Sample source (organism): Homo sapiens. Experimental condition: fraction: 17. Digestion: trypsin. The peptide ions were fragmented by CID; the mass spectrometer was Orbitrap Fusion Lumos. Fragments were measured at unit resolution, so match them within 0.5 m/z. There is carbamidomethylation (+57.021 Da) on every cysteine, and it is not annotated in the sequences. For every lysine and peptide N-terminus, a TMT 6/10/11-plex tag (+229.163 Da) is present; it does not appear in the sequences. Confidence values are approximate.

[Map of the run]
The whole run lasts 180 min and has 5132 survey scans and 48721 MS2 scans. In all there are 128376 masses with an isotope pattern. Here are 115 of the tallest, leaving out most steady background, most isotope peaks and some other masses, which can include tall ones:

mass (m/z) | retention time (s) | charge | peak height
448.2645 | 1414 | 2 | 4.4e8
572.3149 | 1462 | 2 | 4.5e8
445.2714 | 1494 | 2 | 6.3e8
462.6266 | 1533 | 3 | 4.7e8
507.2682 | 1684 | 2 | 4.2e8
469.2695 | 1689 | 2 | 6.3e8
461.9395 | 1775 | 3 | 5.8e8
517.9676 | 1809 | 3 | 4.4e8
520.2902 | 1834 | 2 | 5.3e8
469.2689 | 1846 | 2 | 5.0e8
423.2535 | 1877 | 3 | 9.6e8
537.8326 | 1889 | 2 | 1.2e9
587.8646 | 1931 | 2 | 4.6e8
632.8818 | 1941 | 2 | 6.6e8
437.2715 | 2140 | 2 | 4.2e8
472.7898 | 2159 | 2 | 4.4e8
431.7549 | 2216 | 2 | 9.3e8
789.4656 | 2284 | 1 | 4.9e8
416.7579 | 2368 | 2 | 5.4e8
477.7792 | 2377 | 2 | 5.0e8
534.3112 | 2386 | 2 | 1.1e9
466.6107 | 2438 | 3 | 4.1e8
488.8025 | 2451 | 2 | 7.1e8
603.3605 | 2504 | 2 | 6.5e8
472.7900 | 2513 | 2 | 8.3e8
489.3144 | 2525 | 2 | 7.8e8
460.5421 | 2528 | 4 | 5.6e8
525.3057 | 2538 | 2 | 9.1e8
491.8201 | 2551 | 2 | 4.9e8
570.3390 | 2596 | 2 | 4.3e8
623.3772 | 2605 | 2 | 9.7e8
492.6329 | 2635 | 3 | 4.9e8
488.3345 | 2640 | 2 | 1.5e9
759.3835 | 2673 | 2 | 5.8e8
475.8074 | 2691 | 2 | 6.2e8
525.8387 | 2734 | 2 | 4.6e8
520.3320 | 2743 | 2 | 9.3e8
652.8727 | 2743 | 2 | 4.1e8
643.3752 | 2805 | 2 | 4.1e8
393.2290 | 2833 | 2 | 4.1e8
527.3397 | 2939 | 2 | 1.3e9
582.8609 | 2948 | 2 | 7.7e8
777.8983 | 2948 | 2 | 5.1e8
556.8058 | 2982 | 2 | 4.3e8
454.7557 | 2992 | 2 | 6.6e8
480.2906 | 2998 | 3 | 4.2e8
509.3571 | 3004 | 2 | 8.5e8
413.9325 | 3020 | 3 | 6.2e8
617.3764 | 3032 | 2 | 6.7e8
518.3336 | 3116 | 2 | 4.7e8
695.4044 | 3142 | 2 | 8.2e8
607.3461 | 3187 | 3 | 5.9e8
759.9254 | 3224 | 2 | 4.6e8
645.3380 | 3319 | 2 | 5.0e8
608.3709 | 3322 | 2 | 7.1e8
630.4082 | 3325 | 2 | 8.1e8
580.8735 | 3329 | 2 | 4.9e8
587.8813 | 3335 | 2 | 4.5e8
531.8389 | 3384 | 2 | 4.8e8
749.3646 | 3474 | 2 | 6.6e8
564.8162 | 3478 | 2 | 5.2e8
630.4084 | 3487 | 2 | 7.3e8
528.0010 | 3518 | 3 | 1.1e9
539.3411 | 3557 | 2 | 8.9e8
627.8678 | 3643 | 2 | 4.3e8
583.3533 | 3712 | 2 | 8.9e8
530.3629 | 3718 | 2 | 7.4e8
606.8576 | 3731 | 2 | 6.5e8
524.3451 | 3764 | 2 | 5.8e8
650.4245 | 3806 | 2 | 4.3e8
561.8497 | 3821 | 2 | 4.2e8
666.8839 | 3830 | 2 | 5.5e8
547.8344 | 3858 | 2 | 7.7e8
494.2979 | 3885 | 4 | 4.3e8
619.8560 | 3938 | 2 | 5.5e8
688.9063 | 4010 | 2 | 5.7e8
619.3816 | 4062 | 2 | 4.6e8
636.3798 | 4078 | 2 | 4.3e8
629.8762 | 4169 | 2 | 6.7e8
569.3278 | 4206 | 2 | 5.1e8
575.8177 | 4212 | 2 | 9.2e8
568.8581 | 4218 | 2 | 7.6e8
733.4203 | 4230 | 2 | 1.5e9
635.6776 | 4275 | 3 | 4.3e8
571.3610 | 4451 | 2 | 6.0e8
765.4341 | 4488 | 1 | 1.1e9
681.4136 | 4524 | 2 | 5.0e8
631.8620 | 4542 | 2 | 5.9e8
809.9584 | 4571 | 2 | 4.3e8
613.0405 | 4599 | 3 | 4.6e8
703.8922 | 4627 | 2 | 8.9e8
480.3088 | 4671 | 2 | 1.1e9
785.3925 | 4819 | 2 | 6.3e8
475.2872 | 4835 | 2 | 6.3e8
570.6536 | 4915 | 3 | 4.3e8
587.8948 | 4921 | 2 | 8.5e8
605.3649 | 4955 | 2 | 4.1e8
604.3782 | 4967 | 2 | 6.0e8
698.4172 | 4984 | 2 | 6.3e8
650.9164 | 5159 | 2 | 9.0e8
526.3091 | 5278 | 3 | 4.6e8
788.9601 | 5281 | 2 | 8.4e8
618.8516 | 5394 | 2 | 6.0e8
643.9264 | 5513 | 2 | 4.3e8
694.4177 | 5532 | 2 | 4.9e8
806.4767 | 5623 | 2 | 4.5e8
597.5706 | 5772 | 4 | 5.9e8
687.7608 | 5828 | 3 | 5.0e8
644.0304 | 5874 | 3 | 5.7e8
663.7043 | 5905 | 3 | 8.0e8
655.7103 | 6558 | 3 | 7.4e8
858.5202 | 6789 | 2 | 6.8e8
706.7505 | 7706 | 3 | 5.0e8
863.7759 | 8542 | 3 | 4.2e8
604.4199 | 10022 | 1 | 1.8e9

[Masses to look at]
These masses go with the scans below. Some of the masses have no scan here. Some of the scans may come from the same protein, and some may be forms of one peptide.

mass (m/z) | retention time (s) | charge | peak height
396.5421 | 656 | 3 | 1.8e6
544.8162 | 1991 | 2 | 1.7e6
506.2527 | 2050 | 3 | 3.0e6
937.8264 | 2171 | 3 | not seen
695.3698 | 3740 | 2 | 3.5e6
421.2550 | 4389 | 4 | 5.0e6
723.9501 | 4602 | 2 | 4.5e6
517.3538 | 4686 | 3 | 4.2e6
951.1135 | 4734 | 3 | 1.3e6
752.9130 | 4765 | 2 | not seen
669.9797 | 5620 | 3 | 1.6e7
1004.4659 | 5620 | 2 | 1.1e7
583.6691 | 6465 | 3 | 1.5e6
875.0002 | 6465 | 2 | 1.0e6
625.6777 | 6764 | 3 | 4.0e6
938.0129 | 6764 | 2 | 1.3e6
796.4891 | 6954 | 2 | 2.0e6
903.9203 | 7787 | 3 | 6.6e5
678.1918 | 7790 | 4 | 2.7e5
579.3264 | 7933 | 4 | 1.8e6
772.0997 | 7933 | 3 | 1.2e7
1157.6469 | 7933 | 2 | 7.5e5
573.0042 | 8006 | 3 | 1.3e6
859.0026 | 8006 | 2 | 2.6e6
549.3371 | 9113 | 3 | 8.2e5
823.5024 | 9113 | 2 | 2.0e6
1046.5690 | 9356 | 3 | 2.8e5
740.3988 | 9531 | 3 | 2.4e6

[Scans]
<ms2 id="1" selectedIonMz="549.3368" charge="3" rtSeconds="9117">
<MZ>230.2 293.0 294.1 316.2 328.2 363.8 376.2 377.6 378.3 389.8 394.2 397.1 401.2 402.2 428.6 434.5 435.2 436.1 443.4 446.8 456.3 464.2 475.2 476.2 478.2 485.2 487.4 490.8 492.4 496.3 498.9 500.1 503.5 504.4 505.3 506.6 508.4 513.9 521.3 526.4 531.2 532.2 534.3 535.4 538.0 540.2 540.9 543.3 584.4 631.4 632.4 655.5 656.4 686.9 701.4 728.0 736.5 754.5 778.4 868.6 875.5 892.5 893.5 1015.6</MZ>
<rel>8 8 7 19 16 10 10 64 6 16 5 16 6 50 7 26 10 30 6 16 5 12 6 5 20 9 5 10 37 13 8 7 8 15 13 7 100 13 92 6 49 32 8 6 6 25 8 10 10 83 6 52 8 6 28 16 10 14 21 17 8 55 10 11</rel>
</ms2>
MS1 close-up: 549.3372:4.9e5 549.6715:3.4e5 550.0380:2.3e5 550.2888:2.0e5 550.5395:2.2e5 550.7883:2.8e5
Sequence: ILQAVNFPFLVR (very high, 99%)
Peak assignments: 508.4 is b7(2+) | 631.4 is y5 | 892.5 is y7 | 655.5 is b4 | 778.4 is y6 | 316.2 is y5(2+) | 868.6 is b6 | 446.8 is y7(2+) | 389.8 is y6(2+) | 754.5 is b5 | 496.3 is y8(2+) | 1015.6 is b7 | 584.4 is b3 | 893.5 is y7 M+1 | 736.5 is b11(2+) or b5-H2O | 435.2 is b6(2+) | 543.3 is prec-H2O(3+) | 875.5 is y7-NH3 | 534.3 is y4 | 656.4 is b4 M+1 | 686.9 is b10(2+) | 632.4 is y5 M+1 | 456.3 is b2

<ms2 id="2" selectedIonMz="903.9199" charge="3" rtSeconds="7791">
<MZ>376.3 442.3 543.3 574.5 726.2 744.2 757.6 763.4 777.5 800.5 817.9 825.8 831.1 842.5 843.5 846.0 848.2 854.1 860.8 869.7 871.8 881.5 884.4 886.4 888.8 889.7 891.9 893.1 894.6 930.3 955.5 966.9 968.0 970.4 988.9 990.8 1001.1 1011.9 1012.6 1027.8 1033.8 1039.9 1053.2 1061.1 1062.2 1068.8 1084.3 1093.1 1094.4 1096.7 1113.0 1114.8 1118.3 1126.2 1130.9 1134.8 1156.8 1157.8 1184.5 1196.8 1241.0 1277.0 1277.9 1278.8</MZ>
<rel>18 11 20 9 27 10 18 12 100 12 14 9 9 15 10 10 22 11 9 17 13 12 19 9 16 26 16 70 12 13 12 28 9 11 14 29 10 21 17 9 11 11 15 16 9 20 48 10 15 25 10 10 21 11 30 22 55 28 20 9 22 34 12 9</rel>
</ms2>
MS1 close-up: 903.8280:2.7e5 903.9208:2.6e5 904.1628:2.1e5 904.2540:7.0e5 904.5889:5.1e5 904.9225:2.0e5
Sequence: LVTPVTVSAVKPAVTTLVVK (very high, 99%)
Peak assignments: 777.5 is b11(2+) | 1156.8 is y9 | 1084.3 is y17(2+) | 1157.8 is y9 M+1 | 889.7 is y6 | 1134.8 is y18(2+) | 1118.3 is b18(2+) | 1184.5 is y19(2+) | 1068.8 is b17(2+) | 543.3 is b3 | 376.3 is y1 | 757.6 is y10(2+) | 842.5 is y12(2+) | 988.9 is y7 | 442.3 is b2 | 1196.8 is b10 | 886.4 is y13(2+) | 574.5 is y3

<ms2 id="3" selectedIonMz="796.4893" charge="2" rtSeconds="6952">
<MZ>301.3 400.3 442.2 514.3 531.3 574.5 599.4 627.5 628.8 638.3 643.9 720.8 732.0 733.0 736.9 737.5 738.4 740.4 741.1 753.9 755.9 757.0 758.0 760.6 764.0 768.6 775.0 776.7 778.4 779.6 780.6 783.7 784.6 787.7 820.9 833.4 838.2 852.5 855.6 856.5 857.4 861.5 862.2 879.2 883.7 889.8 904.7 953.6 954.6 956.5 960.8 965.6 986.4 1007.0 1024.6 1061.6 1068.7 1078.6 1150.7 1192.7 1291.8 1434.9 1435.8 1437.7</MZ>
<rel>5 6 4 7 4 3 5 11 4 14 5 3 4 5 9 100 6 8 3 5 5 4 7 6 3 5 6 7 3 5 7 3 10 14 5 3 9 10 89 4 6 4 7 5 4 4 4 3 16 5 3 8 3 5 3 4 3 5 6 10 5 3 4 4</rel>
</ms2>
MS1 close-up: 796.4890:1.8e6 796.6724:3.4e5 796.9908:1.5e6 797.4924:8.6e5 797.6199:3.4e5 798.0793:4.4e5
Sequence: AVNLLDVPVPVAR (very high, 99%)
Peak assignments: 737.5 is y7 | 855.6 is b6 | 954.6 is b7 | 787.7 is prec-H2O(2+) | 638.3 is y6 | 627.5 is b4 | 852.5 is y8 | 1192.7 is y11 | 965.6 is y9 | 740.4 is b5 | 514.3 is b3 | 738.4 is y7 M+1 | 1150.7 is b9 | 400.3 is b2 | 301.3 is b1 | 1078.6 is y10 | 1291.8 is y12 | 599.4 is a4 | 442.2 is y4 | 1061.6 is y10-NH3 | 856.5 is b6 M+1

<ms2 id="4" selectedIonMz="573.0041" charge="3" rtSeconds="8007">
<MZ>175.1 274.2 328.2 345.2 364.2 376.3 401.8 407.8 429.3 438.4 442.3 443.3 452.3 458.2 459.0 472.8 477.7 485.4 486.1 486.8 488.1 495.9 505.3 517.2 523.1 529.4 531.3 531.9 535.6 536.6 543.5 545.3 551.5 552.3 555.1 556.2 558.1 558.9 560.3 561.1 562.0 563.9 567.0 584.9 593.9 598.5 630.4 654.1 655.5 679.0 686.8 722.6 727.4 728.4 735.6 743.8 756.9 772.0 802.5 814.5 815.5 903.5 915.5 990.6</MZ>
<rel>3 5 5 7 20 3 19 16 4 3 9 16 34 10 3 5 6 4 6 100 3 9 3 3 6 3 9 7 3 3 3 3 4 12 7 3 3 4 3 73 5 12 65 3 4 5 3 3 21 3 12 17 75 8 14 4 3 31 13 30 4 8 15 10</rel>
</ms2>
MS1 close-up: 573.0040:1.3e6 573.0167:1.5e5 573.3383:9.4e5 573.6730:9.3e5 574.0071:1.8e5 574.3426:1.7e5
Sequence: AAILGFTSPVWAVR (very high, 99%)
Peak assignments: 486.8 is b8-H2O(2+) | 727.4 is y6 | 567.0 is prec-H2O(3+) | 452.3 is b7(2+) | 772.0 is b13(2+) | 814.5 is y7 | 655.5 is b5 | 364.2 is y6(2+) | 401.8 is b6(2+) | 722.6 is b12(2+) | 407.8 is y7(2+) | 443.3 is b7-H2O(2+) | 915.5 is y8 | 802.5 is b6 | 686.8 is b11(2+) | 458.2 is y8(2+) | 990.6 is b8 | 495.9 is b8(2+) | 531.3 is y4 | 728.4 is y6 M+1 | 903.5 is b7 | 531.9 is y9(2+) | 345.2 is y3 | 598.5 is b4 | 274.2 is y2 | 815.5 is y7 M+1 | 485.4 is b3 | 593.9 is b10(2+) | 175.1 is y1 | 560.3 is y10(2+) | 630.4 is y5 | 584.9 is b10-H2O(2+)

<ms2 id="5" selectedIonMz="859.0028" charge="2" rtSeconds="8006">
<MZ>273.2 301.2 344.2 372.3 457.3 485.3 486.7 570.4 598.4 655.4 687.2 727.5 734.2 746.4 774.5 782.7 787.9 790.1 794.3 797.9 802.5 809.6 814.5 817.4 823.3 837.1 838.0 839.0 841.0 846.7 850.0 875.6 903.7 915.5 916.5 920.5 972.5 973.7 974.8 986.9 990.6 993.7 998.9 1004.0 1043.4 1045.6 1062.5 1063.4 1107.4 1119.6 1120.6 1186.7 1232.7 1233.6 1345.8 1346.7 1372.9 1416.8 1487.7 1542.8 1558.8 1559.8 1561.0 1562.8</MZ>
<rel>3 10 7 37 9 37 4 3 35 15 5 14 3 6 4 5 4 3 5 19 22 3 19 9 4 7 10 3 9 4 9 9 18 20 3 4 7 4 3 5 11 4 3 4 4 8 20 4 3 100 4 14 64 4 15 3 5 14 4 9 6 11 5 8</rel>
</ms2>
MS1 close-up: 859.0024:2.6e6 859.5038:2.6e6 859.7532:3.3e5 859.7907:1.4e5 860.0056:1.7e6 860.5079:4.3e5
Same neutral mass as scan 4, at another charge and at about the same time. Shared peaks include that scan's b4, b5, b6, b7, b8, y6, y7 and y8.
Sequence: AAILGFTSPVWAVR (very high, 99%)
Peak assignments: 1119.6 is y10 | 1232.7 is y11 | 372.3 is b2 | 485.3 is b3 | 598.4 is b4 | 802.5 is b6 | 1062.5 is y9 | 915.5 is y8 | 814.5 is y7 | 903.7 is b7 | 1345.8 is y12 | 655.4 is b5 | 1416.8 is y13 | 727.5 is y6 | 1186.7 is b10 | 990.6 is b8 | 301.2 is b1 | 850.0 is prec-H2O(2+) | 875.6 is a7 | 1542.8 is b13 | 457.3 is a3 | 1045.6 is y9-NH3 | 972.5 is b8-H2O | 344.2 is a2 | 1372.9 is b11 | 774.5 is a6 | 1063.4 is y9 M+1 | 1120.6 is y10 M+1 | 973.7 is b8-H2O M+1 | 1233.6 is y11 M+1 | 273.2 is a1 | 570.4 is a4 | 916.5 is y8 M+1 | 1346.7 is y12 M+1

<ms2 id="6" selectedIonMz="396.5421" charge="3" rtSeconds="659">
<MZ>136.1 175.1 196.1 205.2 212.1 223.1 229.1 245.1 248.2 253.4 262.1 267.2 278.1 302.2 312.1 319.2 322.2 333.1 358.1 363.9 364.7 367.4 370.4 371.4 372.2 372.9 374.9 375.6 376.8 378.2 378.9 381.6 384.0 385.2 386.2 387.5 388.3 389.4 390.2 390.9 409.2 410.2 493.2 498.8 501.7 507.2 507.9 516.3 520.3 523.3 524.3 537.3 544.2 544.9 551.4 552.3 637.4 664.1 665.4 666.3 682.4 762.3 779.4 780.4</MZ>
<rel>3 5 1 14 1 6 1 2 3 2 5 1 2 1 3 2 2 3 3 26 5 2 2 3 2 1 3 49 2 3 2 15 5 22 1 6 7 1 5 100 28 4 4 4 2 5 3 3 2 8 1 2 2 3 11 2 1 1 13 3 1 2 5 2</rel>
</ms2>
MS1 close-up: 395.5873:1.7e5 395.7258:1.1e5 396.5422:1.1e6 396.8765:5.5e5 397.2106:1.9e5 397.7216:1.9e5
Sequence: ASYNNPHR (very high, 99%)
Peak assignments: 409.2 is y3 | 381.6 is b5-H2O(2+) or b5-NH3(2+) | 205.2 is y3(2+) | 665.4 is b4 | 551.4 is b3 | 388.3 is b2 | 779.4 is b5 | 390.2 is b5(2+) | 262.1 is y4(2+) | 175.1 is y1 | 507.2 is b7(2+) | 410.2 is y3 M+1 | 312.1 is y2 | 666.3 is b4 M+1 | 136.1 is immonium Y | 780.4 is b5 M+1 | 552.3 is b3 M+1 | 389.4 is b2 M+1

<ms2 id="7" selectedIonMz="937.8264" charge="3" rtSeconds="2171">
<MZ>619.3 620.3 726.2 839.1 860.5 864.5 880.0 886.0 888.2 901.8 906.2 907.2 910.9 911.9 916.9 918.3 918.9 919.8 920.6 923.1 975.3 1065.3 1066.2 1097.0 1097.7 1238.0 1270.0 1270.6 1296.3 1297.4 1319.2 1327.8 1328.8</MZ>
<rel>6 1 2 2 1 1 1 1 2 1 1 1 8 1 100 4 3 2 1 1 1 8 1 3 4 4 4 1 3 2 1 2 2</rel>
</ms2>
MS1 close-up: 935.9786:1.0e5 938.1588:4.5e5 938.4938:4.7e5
Sequence: SM(ox)VNTKPEKTEEDSEEVR (high, 90%)
Peak assignments: 910.9 is b10(2+) | 619.3 is y5 | 1270.0 is b16(2+) | 1097.0 is b13(2+) | 839.1 is y12(2+) | 620.3 is y5 M+1

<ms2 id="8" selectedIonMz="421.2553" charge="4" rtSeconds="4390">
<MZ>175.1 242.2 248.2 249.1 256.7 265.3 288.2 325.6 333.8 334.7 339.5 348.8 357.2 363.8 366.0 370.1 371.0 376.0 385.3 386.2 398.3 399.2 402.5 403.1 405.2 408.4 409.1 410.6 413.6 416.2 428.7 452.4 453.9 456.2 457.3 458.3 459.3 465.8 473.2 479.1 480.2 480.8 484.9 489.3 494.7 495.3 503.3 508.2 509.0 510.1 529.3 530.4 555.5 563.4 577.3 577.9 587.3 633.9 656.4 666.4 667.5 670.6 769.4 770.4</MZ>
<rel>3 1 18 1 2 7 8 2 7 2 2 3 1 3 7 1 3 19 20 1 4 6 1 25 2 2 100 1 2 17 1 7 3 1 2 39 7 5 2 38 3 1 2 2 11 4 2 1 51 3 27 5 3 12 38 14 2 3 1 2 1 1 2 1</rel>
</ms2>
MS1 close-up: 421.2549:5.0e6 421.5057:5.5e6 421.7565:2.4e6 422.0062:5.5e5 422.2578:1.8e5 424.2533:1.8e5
Sequence: LDAHIEELKR (moderate, 80%); HIQRGPPHLQIR at M+1 (very low, 10%)
More than one sequence is compatible with the scan.
Peak assignments (best match): 409.1 is y8(3+) | 509.0 is y6(2+) | 458.3 is b2 | 577.3 is y7(2+) | 529.3 is b3 | 403.1 is y8-H2O(3+) | 385.3 is y7(3+) | 452.4 is y5(2+) | 459.3 is b2 M+1 | 530.4 is b3 M+1 | 175.1 is y1 | 666.4 is b4 | 667.5 is b4 M+1

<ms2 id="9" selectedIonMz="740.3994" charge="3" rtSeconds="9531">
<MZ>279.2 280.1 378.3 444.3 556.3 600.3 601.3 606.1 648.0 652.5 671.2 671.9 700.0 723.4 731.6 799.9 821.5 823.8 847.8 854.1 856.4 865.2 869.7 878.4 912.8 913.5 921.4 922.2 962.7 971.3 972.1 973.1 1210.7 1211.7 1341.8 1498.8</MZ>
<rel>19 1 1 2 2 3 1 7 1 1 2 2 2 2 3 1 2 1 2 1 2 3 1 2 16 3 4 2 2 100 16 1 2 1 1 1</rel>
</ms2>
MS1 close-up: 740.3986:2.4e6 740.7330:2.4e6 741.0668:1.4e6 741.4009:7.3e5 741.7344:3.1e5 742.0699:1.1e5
Sequence: TIPSQILEVMGDQSLVPY (high, 90%)
Peak assignments: 971.3 is b16(2+) | 279.2 is y2 | 912.8 is b15-H2O(2+) | 606.1 is b9(2+) | 921.4 is b15(2+) | 865.2 is b14(2+) | 600.3 is a4 | 700.0 is b11(2+) | 444.3 is b2 | 878.4 is y8 | 1210.7 is b9 | 1341.8 is b10 | 1211.7 is b9 M+1

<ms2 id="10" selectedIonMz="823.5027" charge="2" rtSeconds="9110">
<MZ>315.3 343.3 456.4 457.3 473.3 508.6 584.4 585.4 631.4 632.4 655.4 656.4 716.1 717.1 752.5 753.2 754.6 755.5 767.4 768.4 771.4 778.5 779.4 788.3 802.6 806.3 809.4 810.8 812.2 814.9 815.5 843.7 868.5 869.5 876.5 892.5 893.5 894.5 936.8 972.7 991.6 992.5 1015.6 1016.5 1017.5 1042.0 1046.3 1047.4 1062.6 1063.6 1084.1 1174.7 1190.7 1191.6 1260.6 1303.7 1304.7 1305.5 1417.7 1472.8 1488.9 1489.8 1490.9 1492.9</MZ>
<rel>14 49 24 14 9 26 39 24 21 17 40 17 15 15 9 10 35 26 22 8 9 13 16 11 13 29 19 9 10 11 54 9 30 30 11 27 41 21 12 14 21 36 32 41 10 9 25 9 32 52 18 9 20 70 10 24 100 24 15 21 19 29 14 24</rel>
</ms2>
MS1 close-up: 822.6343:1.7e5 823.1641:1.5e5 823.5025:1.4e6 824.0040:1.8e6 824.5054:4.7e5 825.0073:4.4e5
The same neutral mass as scan 1, in a different charge state and at about the same time. Shared peaks include scan 1's b3, b4, b5, b6, b7, y5, y6 and y7.
Sequence: ILQAVNFPFLVR (very high, 99%)
Peak assignments: 815.5 is prec-NH3(2+) | 343.3 is b1 | 655.4 is b4 | 584.4 is b3 | 754.6 is b5 | 1015.6 is b7 | 1062.6 is y9 | 868.5 is b6 | 892.5 is y7 | 456.4 is b2 | 1303.7 is y11 | 631.4 is y5 | 991.6 is y8 | 1190.7 is y10 | 656.4 is b4 M+1 | 315.3 is a1 | 778.5 is y6

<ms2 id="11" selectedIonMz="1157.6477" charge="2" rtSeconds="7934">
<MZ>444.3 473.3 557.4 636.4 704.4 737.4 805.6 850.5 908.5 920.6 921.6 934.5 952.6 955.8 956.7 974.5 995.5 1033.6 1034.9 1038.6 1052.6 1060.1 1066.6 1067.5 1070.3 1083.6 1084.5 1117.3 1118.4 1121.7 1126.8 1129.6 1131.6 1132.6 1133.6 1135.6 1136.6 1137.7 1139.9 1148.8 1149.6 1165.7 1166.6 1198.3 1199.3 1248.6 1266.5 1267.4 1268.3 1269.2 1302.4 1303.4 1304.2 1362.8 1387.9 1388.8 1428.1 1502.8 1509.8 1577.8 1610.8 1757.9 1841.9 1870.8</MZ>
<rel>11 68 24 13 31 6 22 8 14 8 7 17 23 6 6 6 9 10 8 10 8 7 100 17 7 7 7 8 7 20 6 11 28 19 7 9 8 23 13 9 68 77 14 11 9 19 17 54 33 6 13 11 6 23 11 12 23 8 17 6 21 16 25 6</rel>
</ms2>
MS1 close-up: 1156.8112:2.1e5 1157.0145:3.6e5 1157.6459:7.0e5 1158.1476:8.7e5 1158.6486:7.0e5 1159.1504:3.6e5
Sequence: TLLFTFNVPGSGNTYPK (very high, 99%)
Peak assignments: 1066.6 is b7 | 1165.7 is b8 | 473.3 is y2 | 1149.6 is y9 | 704.4 is b4 | 1131.6 is y9-H2O | 1841.9 is b15 | 557.4 is b3 | 1362.8 is y11 | 952.6 is b6 | 1137.7 is a8 | 805.6 is b5 | 1610.8 is y13 | 1248.6 is y10 | 1067.5 is b7 M+1 | 934.5 is b6-H2O | 1509.8 is y12 | 1757.9 is y14 | 908.5 is y6 | 1166.6 is b8 M+1 | 636.4 is y3 | 1388.8 is b11-H2O | 444.3 is b2 | 1038.6 is a7 | 995.5 is y7 | 1052.6 is y8 | 737.4 is y4 | 1577.8 is b13

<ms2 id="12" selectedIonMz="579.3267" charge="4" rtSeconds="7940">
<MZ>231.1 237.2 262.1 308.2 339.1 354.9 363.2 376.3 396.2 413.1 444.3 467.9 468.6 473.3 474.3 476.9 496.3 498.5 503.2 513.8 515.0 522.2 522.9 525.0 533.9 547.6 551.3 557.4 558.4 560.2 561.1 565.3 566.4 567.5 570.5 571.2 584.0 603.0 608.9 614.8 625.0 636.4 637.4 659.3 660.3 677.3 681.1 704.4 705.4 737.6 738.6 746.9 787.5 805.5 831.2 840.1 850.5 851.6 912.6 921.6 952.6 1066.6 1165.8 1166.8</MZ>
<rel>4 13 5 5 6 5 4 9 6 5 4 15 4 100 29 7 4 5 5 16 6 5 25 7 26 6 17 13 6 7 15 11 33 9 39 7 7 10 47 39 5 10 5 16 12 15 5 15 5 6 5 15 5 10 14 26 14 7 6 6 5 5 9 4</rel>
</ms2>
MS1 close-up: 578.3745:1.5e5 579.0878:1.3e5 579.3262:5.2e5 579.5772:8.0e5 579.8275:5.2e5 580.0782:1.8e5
Same neutral mass as scan 11, in a different charge state and at about the same time. Shared peaks include that scan's b3, b5, b6, b7, b8, y2, y3 and y4.
Sequence: TLLFTFNVPGSGNTYPK (very high, 99%)
Peak assignments: 473.3 is y2 | 566.4 is y9-H2O(2+) | 474.3 is y2 M+1 | 840.1 is b14(2+) | 533.9 is b7(2+) | 704.4 is b4 or b11(2+) | 831.2 is b14-H2O(2+) | 237.2 is y2(2+) | 557.4 is b3 | 636.4 is y3 | 805.5 is b5 | 1165.8 is b8 | 376.3 is y1 | 912.6 is b15-H2O(2+) | 737.6 is y4 | 921.6 is b15(2+) | 558.4 is b3 M+1 | 625.0 is y10(2+) | 1066.6 is b7 | 787.5 is b5-H2O | 952.6 is b6 | 637.4 is y3 M+1 | 1166.8 is b8 M+1 | 444.3 is b2

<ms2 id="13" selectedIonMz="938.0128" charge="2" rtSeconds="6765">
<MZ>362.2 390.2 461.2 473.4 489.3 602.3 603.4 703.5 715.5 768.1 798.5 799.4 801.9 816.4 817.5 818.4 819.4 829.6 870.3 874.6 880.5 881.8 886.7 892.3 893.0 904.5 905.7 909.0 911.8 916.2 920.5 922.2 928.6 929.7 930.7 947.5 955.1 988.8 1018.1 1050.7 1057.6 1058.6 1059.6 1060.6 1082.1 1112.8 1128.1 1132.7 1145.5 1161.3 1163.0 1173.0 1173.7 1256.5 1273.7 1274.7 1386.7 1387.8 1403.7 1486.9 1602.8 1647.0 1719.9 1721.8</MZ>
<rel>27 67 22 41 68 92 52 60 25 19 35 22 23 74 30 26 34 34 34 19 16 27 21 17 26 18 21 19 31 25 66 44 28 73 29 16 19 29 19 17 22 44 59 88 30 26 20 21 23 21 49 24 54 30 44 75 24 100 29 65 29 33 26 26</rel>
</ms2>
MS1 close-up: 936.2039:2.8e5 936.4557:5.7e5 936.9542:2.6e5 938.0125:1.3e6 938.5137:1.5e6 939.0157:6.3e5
Sequence: CVLTLLQSEEQAVR (very high, 99%)
Peak assignments: 602.3 is y5 | 816.4 is b5 | 489.3 is b2 | 390.2 is b1 | 703.5 is b4 | 1059.6 is y9 | 1273.7 is y11 | 473.4 is y4 | 798.5 is b5-H2O | 817.5 is b5 M+1 | 362.2 is a1 | 818.4 is y7 | 1386.7 is y12 | 461.2 is a2 | 799.4 is b5-H2O M+1 | 1057.6 is b7

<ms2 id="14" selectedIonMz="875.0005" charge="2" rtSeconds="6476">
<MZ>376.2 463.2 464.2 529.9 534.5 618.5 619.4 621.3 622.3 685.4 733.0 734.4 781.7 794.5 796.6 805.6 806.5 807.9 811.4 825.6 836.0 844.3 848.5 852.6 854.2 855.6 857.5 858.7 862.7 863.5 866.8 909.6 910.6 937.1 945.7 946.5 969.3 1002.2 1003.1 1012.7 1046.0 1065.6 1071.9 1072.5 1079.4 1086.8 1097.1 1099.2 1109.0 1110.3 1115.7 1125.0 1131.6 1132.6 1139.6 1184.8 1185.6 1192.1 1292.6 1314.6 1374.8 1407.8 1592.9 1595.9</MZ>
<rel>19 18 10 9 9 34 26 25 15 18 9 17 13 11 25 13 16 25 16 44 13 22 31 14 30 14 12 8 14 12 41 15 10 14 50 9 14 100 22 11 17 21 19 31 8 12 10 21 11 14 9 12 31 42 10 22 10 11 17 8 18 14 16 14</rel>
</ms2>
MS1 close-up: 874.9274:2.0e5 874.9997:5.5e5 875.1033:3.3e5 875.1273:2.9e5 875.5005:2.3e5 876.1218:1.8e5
Sequence: LGNFNLQDIEK (high, 90%)
Peak assignments: 866.8 is prec-NH3(2+) | 618.5 is y3 | 1131.6 is b8 | 376.2 is y1

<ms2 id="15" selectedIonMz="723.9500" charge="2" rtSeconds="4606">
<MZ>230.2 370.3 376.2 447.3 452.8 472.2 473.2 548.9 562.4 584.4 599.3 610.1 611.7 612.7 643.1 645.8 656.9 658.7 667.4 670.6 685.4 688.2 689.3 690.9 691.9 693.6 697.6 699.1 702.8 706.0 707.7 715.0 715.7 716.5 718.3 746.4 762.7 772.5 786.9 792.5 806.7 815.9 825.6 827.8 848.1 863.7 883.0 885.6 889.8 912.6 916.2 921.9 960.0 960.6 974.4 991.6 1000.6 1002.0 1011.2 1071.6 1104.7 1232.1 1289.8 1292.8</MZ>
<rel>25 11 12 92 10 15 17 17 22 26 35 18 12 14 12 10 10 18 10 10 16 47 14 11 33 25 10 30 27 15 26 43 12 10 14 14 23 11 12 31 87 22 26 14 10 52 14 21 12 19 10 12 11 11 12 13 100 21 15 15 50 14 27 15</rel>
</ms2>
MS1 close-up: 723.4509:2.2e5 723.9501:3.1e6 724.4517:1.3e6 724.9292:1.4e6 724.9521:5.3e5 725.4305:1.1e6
Sequence: ILQTSIDAK (very high, 99%)
Peak assignments: 1000.6 is b7 | 447.3 is y2 | 863.7 is y6 | 1104.7 is y8 | 715.0 is prec-H2O(2+) | 584.4 is b3 | 562.4 is y3 | 885.6 is b6 | 685.4 is b4 | 1071.6 is b8 | 991.6 is y7 | 376.2 is y1 | 772.5 is b5 | 667.4 is b4-H2O

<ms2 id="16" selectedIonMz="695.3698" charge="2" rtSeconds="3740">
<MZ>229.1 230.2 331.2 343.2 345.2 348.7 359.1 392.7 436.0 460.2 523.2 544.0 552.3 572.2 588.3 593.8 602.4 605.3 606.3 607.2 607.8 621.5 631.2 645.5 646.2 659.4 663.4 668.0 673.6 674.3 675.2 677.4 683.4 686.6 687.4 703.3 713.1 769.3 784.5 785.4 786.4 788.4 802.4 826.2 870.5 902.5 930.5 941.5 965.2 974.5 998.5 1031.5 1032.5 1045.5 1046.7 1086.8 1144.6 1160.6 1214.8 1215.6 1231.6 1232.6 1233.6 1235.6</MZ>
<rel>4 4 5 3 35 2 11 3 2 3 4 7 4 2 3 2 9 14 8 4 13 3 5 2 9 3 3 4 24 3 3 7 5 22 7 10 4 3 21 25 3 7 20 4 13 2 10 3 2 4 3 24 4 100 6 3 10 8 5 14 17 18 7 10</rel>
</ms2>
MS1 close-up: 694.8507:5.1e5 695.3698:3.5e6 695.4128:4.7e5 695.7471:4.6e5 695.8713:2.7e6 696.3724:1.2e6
Sequence: EGWTVQDVAR (very high, 99%)
Peak assignments: 1045.5 is b7 | 345.2 is y3 | 785.4 is b5-NH3 | 1031.5 is y9 | 686.6 is prec-H2O(2+) | 784.5 is b5-H2O | 802.4 is b5 | 1215.6 is b9 | 359.1 is b1 | 930.5 is b6 | 703.3 is b4 | 1144.6 is b8 | 602.4 is b3 | 788.4 is y7 | 1046.7 is b7 M+1 | 331.2 is a1 | 974.5 is y8 | 1032.5 is y9 M+1 | 229.1 is y2-NH3 | 588.3 is y5 | 460.2 is y4 | 786.4 is b5-NH3 M+1 | 902.5 is a6

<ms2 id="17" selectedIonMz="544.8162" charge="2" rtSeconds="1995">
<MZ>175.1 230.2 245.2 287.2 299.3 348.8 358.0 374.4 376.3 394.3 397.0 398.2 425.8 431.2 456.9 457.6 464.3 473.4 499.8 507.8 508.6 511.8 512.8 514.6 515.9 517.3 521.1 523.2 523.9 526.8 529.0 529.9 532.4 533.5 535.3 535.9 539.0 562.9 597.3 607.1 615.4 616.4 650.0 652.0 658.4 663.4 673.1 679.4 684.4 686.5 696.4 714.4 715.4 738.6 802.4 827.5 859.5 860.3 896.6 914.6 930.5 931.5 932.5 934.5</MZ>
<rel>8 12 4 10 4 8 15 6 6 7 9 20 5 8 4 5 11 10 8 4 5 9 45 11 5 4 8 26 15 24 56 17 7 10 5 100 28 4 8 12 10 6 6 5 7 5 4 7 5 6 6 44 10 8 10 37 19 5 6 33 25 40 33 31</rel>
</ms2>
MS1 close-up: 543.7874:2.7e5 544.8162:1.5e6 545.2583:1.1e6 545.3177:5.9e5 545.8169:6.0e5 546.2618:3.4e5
Sequence: GSGPSVLSR (very high, 99%)
Peak assignments: 535.9 is prec-H2O(2+) | 714.4 is b6 | 827.5 is b7 | 914.6 is b8 | 615.4 is b5 | 715.4 is y7 | 287.2 is b1 | 802.4 is y8 | 431.2 is b3 | 597.3 is b5-H2O | 175.1 is y1 | 658.4 is y6 | 896.6 is b8-H2O | 696.4 is b6-H2O | 686.5 is a6 | 616.4 is b5 M+1 | 245.2 is y2-NH3

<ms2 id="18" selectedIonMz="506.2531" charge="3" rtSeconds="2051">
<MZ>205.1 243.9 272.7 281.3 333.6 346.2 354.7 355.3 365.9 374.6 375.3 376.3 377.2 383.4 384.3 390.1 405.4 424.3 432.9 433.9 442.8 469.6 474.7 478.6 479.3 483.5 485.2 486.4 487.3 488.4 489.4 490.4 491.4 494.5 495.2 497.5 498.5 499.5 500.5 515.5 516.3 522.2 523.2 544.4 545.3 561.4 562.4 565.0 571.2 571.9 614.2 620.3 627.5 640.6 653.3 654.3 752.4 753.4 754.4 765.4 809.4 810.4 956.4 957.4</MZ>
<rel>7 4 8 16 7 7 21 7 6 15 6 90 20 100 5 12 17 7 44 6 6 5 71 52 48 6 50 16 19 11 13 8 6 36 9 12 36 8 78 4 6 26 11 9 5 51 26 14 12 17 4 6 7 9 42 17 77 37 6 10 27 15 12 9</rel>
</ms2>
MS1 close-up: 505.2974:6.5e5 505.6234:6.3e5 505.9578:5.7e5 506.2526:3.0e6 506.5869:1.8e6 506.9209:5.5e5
Sequence: no reliable match

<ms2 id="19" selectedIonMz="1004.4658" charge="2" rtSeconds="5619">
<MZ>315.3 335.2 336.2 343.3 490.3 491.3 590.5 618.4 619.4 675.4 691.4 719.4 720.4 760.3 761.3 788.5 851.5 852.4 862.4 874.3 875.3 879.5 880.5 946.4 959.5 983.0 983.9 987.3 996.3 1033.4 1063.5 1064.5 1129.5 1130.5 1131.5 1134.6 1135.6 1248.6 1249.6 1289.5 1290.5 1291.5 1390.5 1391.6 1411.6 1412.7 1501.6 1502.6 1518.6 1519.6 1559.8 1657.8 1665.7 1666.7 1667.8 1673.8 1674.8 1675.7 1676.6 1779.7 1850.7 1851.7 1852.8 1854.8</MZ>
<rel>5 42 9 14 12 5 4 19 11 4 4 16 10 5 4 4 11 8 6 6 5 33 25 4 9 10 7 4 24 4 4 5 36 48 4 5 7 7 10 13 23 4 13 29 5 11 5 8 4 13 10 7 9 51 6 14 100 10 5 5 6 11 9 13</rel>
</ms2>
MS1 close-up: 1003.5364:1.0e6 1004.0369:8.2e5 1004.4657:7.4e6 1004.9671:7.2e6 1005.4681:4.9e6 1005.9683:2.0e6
Sequence: IFQTCPSANYFDCR (very high, 99%)
Peak assignments: 335.2 is y2 | 1129.5 is y9 | 879.5 is b5 | 996.3 is prec-NH3(2+) | 618.4 is b3 | 719.4 is b4 | 343.3 is b1 | 1673.8 is b12 | 1289.5 is y10 | 1390.5 is y11 | 490.3 is b2 | 851.5 is a5 | 959.5 is b6-NH3 | 1665.7 is y13 | 1248.6 is b9 | 874.3 is y6 | 862.4 is b5-NH3 | 315.3 is a1 | 1134.6 is b8 | 1411.6 is b10 | 491.3 is b2 M+1 | 1501.6 is y12-NH3 | 760.3 is y5 | 1063.5 is b7 | 691.4 is a4 | 590.5 is a3 | 1518.6 is y12

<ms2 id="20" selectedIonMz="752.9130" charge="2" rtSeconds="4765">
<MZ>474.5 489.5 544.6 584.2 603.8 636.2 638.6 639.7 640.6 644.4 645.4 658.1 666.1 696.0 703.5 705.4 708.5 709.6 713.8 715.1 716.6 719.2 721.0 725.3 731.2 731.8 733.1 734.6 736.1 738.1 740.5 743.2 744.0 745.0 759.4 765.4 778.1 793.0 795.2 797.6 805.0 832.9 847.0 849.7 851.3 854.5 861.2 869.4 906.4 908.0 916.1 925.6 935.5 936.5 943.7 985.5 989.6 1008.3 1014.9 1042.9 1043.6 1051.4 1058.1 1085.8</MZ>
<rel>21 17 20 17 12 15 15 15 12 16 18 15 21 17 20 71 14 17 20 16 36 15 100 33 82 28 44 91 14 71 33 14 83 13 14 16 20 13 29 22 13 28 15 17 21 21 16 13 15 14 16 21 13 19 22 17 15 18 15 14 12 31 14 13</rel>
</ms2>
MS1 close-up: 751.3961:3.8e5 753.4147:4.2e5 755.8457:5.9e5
Sequence: no confident match

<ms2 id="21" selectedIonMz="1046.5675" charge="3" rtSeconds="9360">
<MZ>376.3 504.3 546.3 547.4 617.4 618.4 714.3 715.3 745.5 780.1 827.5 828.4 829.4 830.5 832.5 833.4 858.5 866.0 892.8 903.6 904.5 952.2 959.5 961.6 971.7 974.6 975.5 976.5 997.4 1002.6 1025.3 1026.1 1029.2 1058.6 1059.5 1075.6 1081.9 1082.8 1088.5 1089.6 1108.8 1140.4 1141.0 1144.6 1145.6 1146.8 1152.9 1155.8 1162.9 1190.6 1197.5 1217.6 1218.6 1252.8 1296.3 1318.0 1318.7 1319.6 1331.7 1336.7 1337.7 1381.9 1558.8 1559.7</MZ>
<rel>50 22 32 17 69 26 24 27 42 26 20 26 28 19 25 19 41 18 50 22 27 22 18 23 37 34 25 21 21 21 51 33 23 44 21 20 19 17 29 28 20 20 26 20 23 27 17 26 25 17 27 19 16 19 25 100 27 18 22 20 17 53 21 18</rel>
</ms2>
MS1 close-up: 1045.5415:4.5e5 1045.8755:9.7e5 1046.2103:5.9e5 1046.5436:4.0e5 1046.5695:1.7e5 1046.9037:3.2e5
Sequence: ANTNSLEVSWGAVATADSYLLQLQK (very high, 99%)
Peak assignments: 1318.0 is b23(2+) | 617.4 is y3 | 1381.9 is b24(2+) | 376.3 is y1 | 892.8 is b16-H2O(2+) | 1058.6 is b8 | 745.5 is y4 | 858.5 is y5 | 971.7 is y6 | 618.4 is y3 M+1 | 780.1 is b13(2+) | 1145.6 is b9 | 1331.7 is b10 | 504.3 is y2 | 1059.5 is b8 M+1 | 1002.6 is b18(2+) | 1558.8 is b13 | 997.4 is y16(2+) | 1336.7 is y9 | 959.5 is b7 | 1559.7 is b13 M+1 | 866.0 is b15(2+) | 1337.7 is y9 M+1

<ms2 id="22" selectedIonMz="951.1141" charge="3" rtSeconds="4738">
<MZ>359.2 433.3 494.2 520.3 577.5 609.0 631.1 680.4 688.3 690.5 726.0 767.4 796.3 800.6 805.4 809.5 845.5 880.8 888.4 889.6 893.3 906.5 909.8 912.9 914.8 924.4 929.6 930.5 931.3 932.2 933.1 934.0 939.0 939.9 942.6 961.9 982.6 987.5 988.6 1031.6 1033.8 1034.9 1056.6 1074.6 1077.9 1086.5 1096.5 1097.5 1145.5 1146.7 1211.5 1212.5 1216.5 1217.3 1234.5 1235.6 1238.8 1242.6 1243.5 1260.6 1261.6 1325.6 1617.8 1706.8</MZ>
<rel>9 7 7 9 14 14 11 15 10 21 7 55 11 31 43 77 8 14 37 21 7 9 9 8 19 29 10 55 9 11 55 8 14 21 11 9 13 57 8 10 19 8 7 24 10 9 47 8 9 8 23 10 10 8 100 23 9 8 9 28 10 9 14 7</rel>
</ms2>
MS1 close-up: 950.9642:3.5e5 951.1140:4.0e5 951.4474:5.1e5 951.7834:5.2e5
Sequence: NSQEAEVSCPFIDNTYSCSGK (very high, 99%)
Peak assignments: 1234.5 is b9 | 809.5 is y12(2+) | 987.5 is b7 | 767.4 is y5 | 933.1 is y14(2+) | 930.5 is y6 | 888.4 is b6 | 924.4 is y14-NH3(2+) or y14-H2O(2+) | 1260.6 is y9 | 1074.6 is b8 | 1235.6 is b9 M+1 | 1211.5 is y19(2+) | 889.6 is y13(2+) | 680.4 is y4 | 1617.8 is y12 | 982.6 is y15(2+) | 796.3 is b12(2+) | 1216.5 is b9-H2O | 688.3 is b4 | 1031.6 is y7 | 1261.6 is y9 M+1 | 520.3 is y3 | 1243.5 is y9-NH3 | 359.2 is y1-NH3 | 961.9 is b15(2+) | 1145.5 is y8 | 931.3 is y6 M+1 | 1086.5 is b17(2+) | 1238.8 is b20(2+) | 988.6 is b7 M+1 | 1242.6 is y9-H2O | 1706.8 is b13 | 433.3 is y2 | 1056.6 is b8-H2O | 494.2 is b7(2+)

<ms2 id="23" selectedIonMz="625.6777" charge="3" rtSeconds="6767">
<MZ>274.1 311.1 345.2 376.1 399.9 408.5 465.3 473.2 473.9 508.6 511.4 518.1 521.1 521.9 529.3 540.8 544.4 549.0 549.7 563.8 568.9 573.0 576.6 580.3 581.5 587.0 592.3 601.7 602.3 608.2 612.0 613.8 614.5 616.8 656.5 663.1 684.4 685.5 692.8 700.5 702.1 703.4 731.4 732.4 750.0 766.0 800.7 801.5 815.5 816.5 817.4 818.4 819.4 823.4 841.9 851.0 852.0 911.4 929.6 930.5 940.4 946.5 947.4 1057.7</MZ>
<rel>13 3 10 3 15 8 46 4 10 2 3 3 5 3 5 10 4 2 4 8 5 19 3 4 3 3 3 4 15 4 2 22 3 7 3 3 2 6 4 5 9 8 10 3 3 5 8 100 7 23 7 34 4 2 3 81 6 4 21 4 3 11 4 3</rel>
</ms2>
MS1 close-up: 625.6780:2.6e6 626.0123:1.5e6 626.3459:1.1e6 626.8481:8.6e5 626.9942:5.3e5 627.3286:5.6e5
The same neutral mass as scan 13, at another charge and at about the same time. Shared peaks include that scan's b4, b5, b7, y4 and y7.
Sequence: CVLTLLQSEEQAVR (very high, 99%)
Peak assignments: 801.5 is b12(2+) | 851.0 is b13(2+) | 818.4 is y7 | 816.5 is b5 | 929.6 is b6 | 573.0 is b8(2+) | 602.3 is y5 or b3 | 274.1 is y2 | 946.5 is y8 | 345.2 is y3 | 731.4 is y6 | 473.9 is y8(2+) | 702.1 is b10(2+) | 703.4 is b4 | 817.4 is b5 M+1 | 529.3 is b7(2+) | 930.5 is b6 M+1 | 819.4 is y7 M+1 | 473.2 is y4 | 947.4 is y8 M+1 | 1057.7 is b7 | 732.4 is y6 M+1

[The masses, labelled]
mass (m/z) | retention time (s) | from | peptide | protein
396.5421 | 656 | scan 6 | ASYNNPHR | RAD23A
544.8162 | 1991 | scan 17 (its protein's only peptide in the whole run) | GSGPSVLSR | ALKBH7 (rests on one peptide)
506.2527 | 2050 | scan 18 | no label | -
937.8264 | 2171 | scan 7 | SM(ox)VNTKPEKTEEDSEEVR | CDC37
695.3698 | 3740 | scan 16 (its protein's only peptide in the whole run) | EGWTVQDVAR | PNMA1 (rests on one peptide)
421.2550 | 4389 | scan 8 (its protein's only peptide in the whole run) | LDAHIEELKR (uncertain) | CEP63, if the peptide is right (rests on one peptide)
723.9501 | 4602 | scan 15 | ILQTSIDAK | THADA
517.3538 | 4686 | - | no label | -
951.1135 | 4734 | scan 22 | NSQEAEVSCPFIDNTYSCSGK | RBCK1
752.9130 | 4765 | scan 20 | no label | -
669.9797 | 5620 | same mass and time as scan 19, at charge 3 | IFQTCPSANYFDCR | PSMA1
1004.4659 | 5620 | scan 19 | IFQTCPSANYFDCR | PSMA1
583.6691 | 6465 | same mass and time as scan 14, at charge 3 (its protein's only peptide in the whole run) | LGNFNLQDIEK | TUT7 (rests on one peptide)
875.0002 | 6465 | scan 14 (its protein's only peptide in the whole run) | LGNFNLQDIEK | TUT7 (rests on one peptide)
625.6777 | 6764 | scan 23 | CVLTLLQSEEQAVR | THADA
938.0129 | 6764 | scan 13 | CVLTLLQSEEQAVR | THADA
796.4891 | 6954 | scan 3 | AVNLLDVPVPVAR | DNM1L
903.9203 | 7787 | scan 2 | LVTPVTVSAVKPAVTTLVVK | HCFC1
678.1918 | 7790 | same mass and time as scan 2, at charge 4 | LVTPVTVSAVKPAVTTLVVK | HCFC1
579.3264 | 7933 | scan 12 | TLLFTFNVPGSGNTYPK | CCDC47
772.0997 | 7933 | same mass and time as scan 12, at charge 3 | TLLFTFNVPGSGNTYPK | CCDC47
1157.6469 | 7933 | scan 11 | TLLFTFNVPGSGNTYPK | CCDC47
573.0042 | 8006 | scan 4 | AAILGFTSPVWAVR | THADA
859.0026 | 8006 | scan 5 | AAILGFTSPVWAVR | THADA
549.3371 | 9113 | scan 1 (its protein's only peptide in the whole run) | ILQAVNFPFLVR | PRKACB (rests on one peptide)
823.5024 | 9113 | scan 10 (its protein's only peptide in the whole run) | ILQAVNFPFLVR | PRKACB (rests on one peptide)
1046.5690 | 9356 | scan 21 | ANTNSLEVSWGAVATADSYLLQLQK | HCFC1
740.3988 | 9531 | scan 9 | TIPSQILEVMGDQSLVPY | THADA

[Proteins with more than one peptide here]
- Scans 2 and 21: 2 peptides of Host cell factor 1 (HCFC1, P51610). These scans cover residues 375-399 and 856-875 of its 2035 residues.
- Scans 4, 5, 9, 13, 15 and 23: 4 peptides of tRNA (32-2'-O)-methyltransferase regulator THADA (THADA, Q6YHU6). These scans cover residues 476-493, 567-575, 1237-1250 and 1732-1745 of its 1953 residues.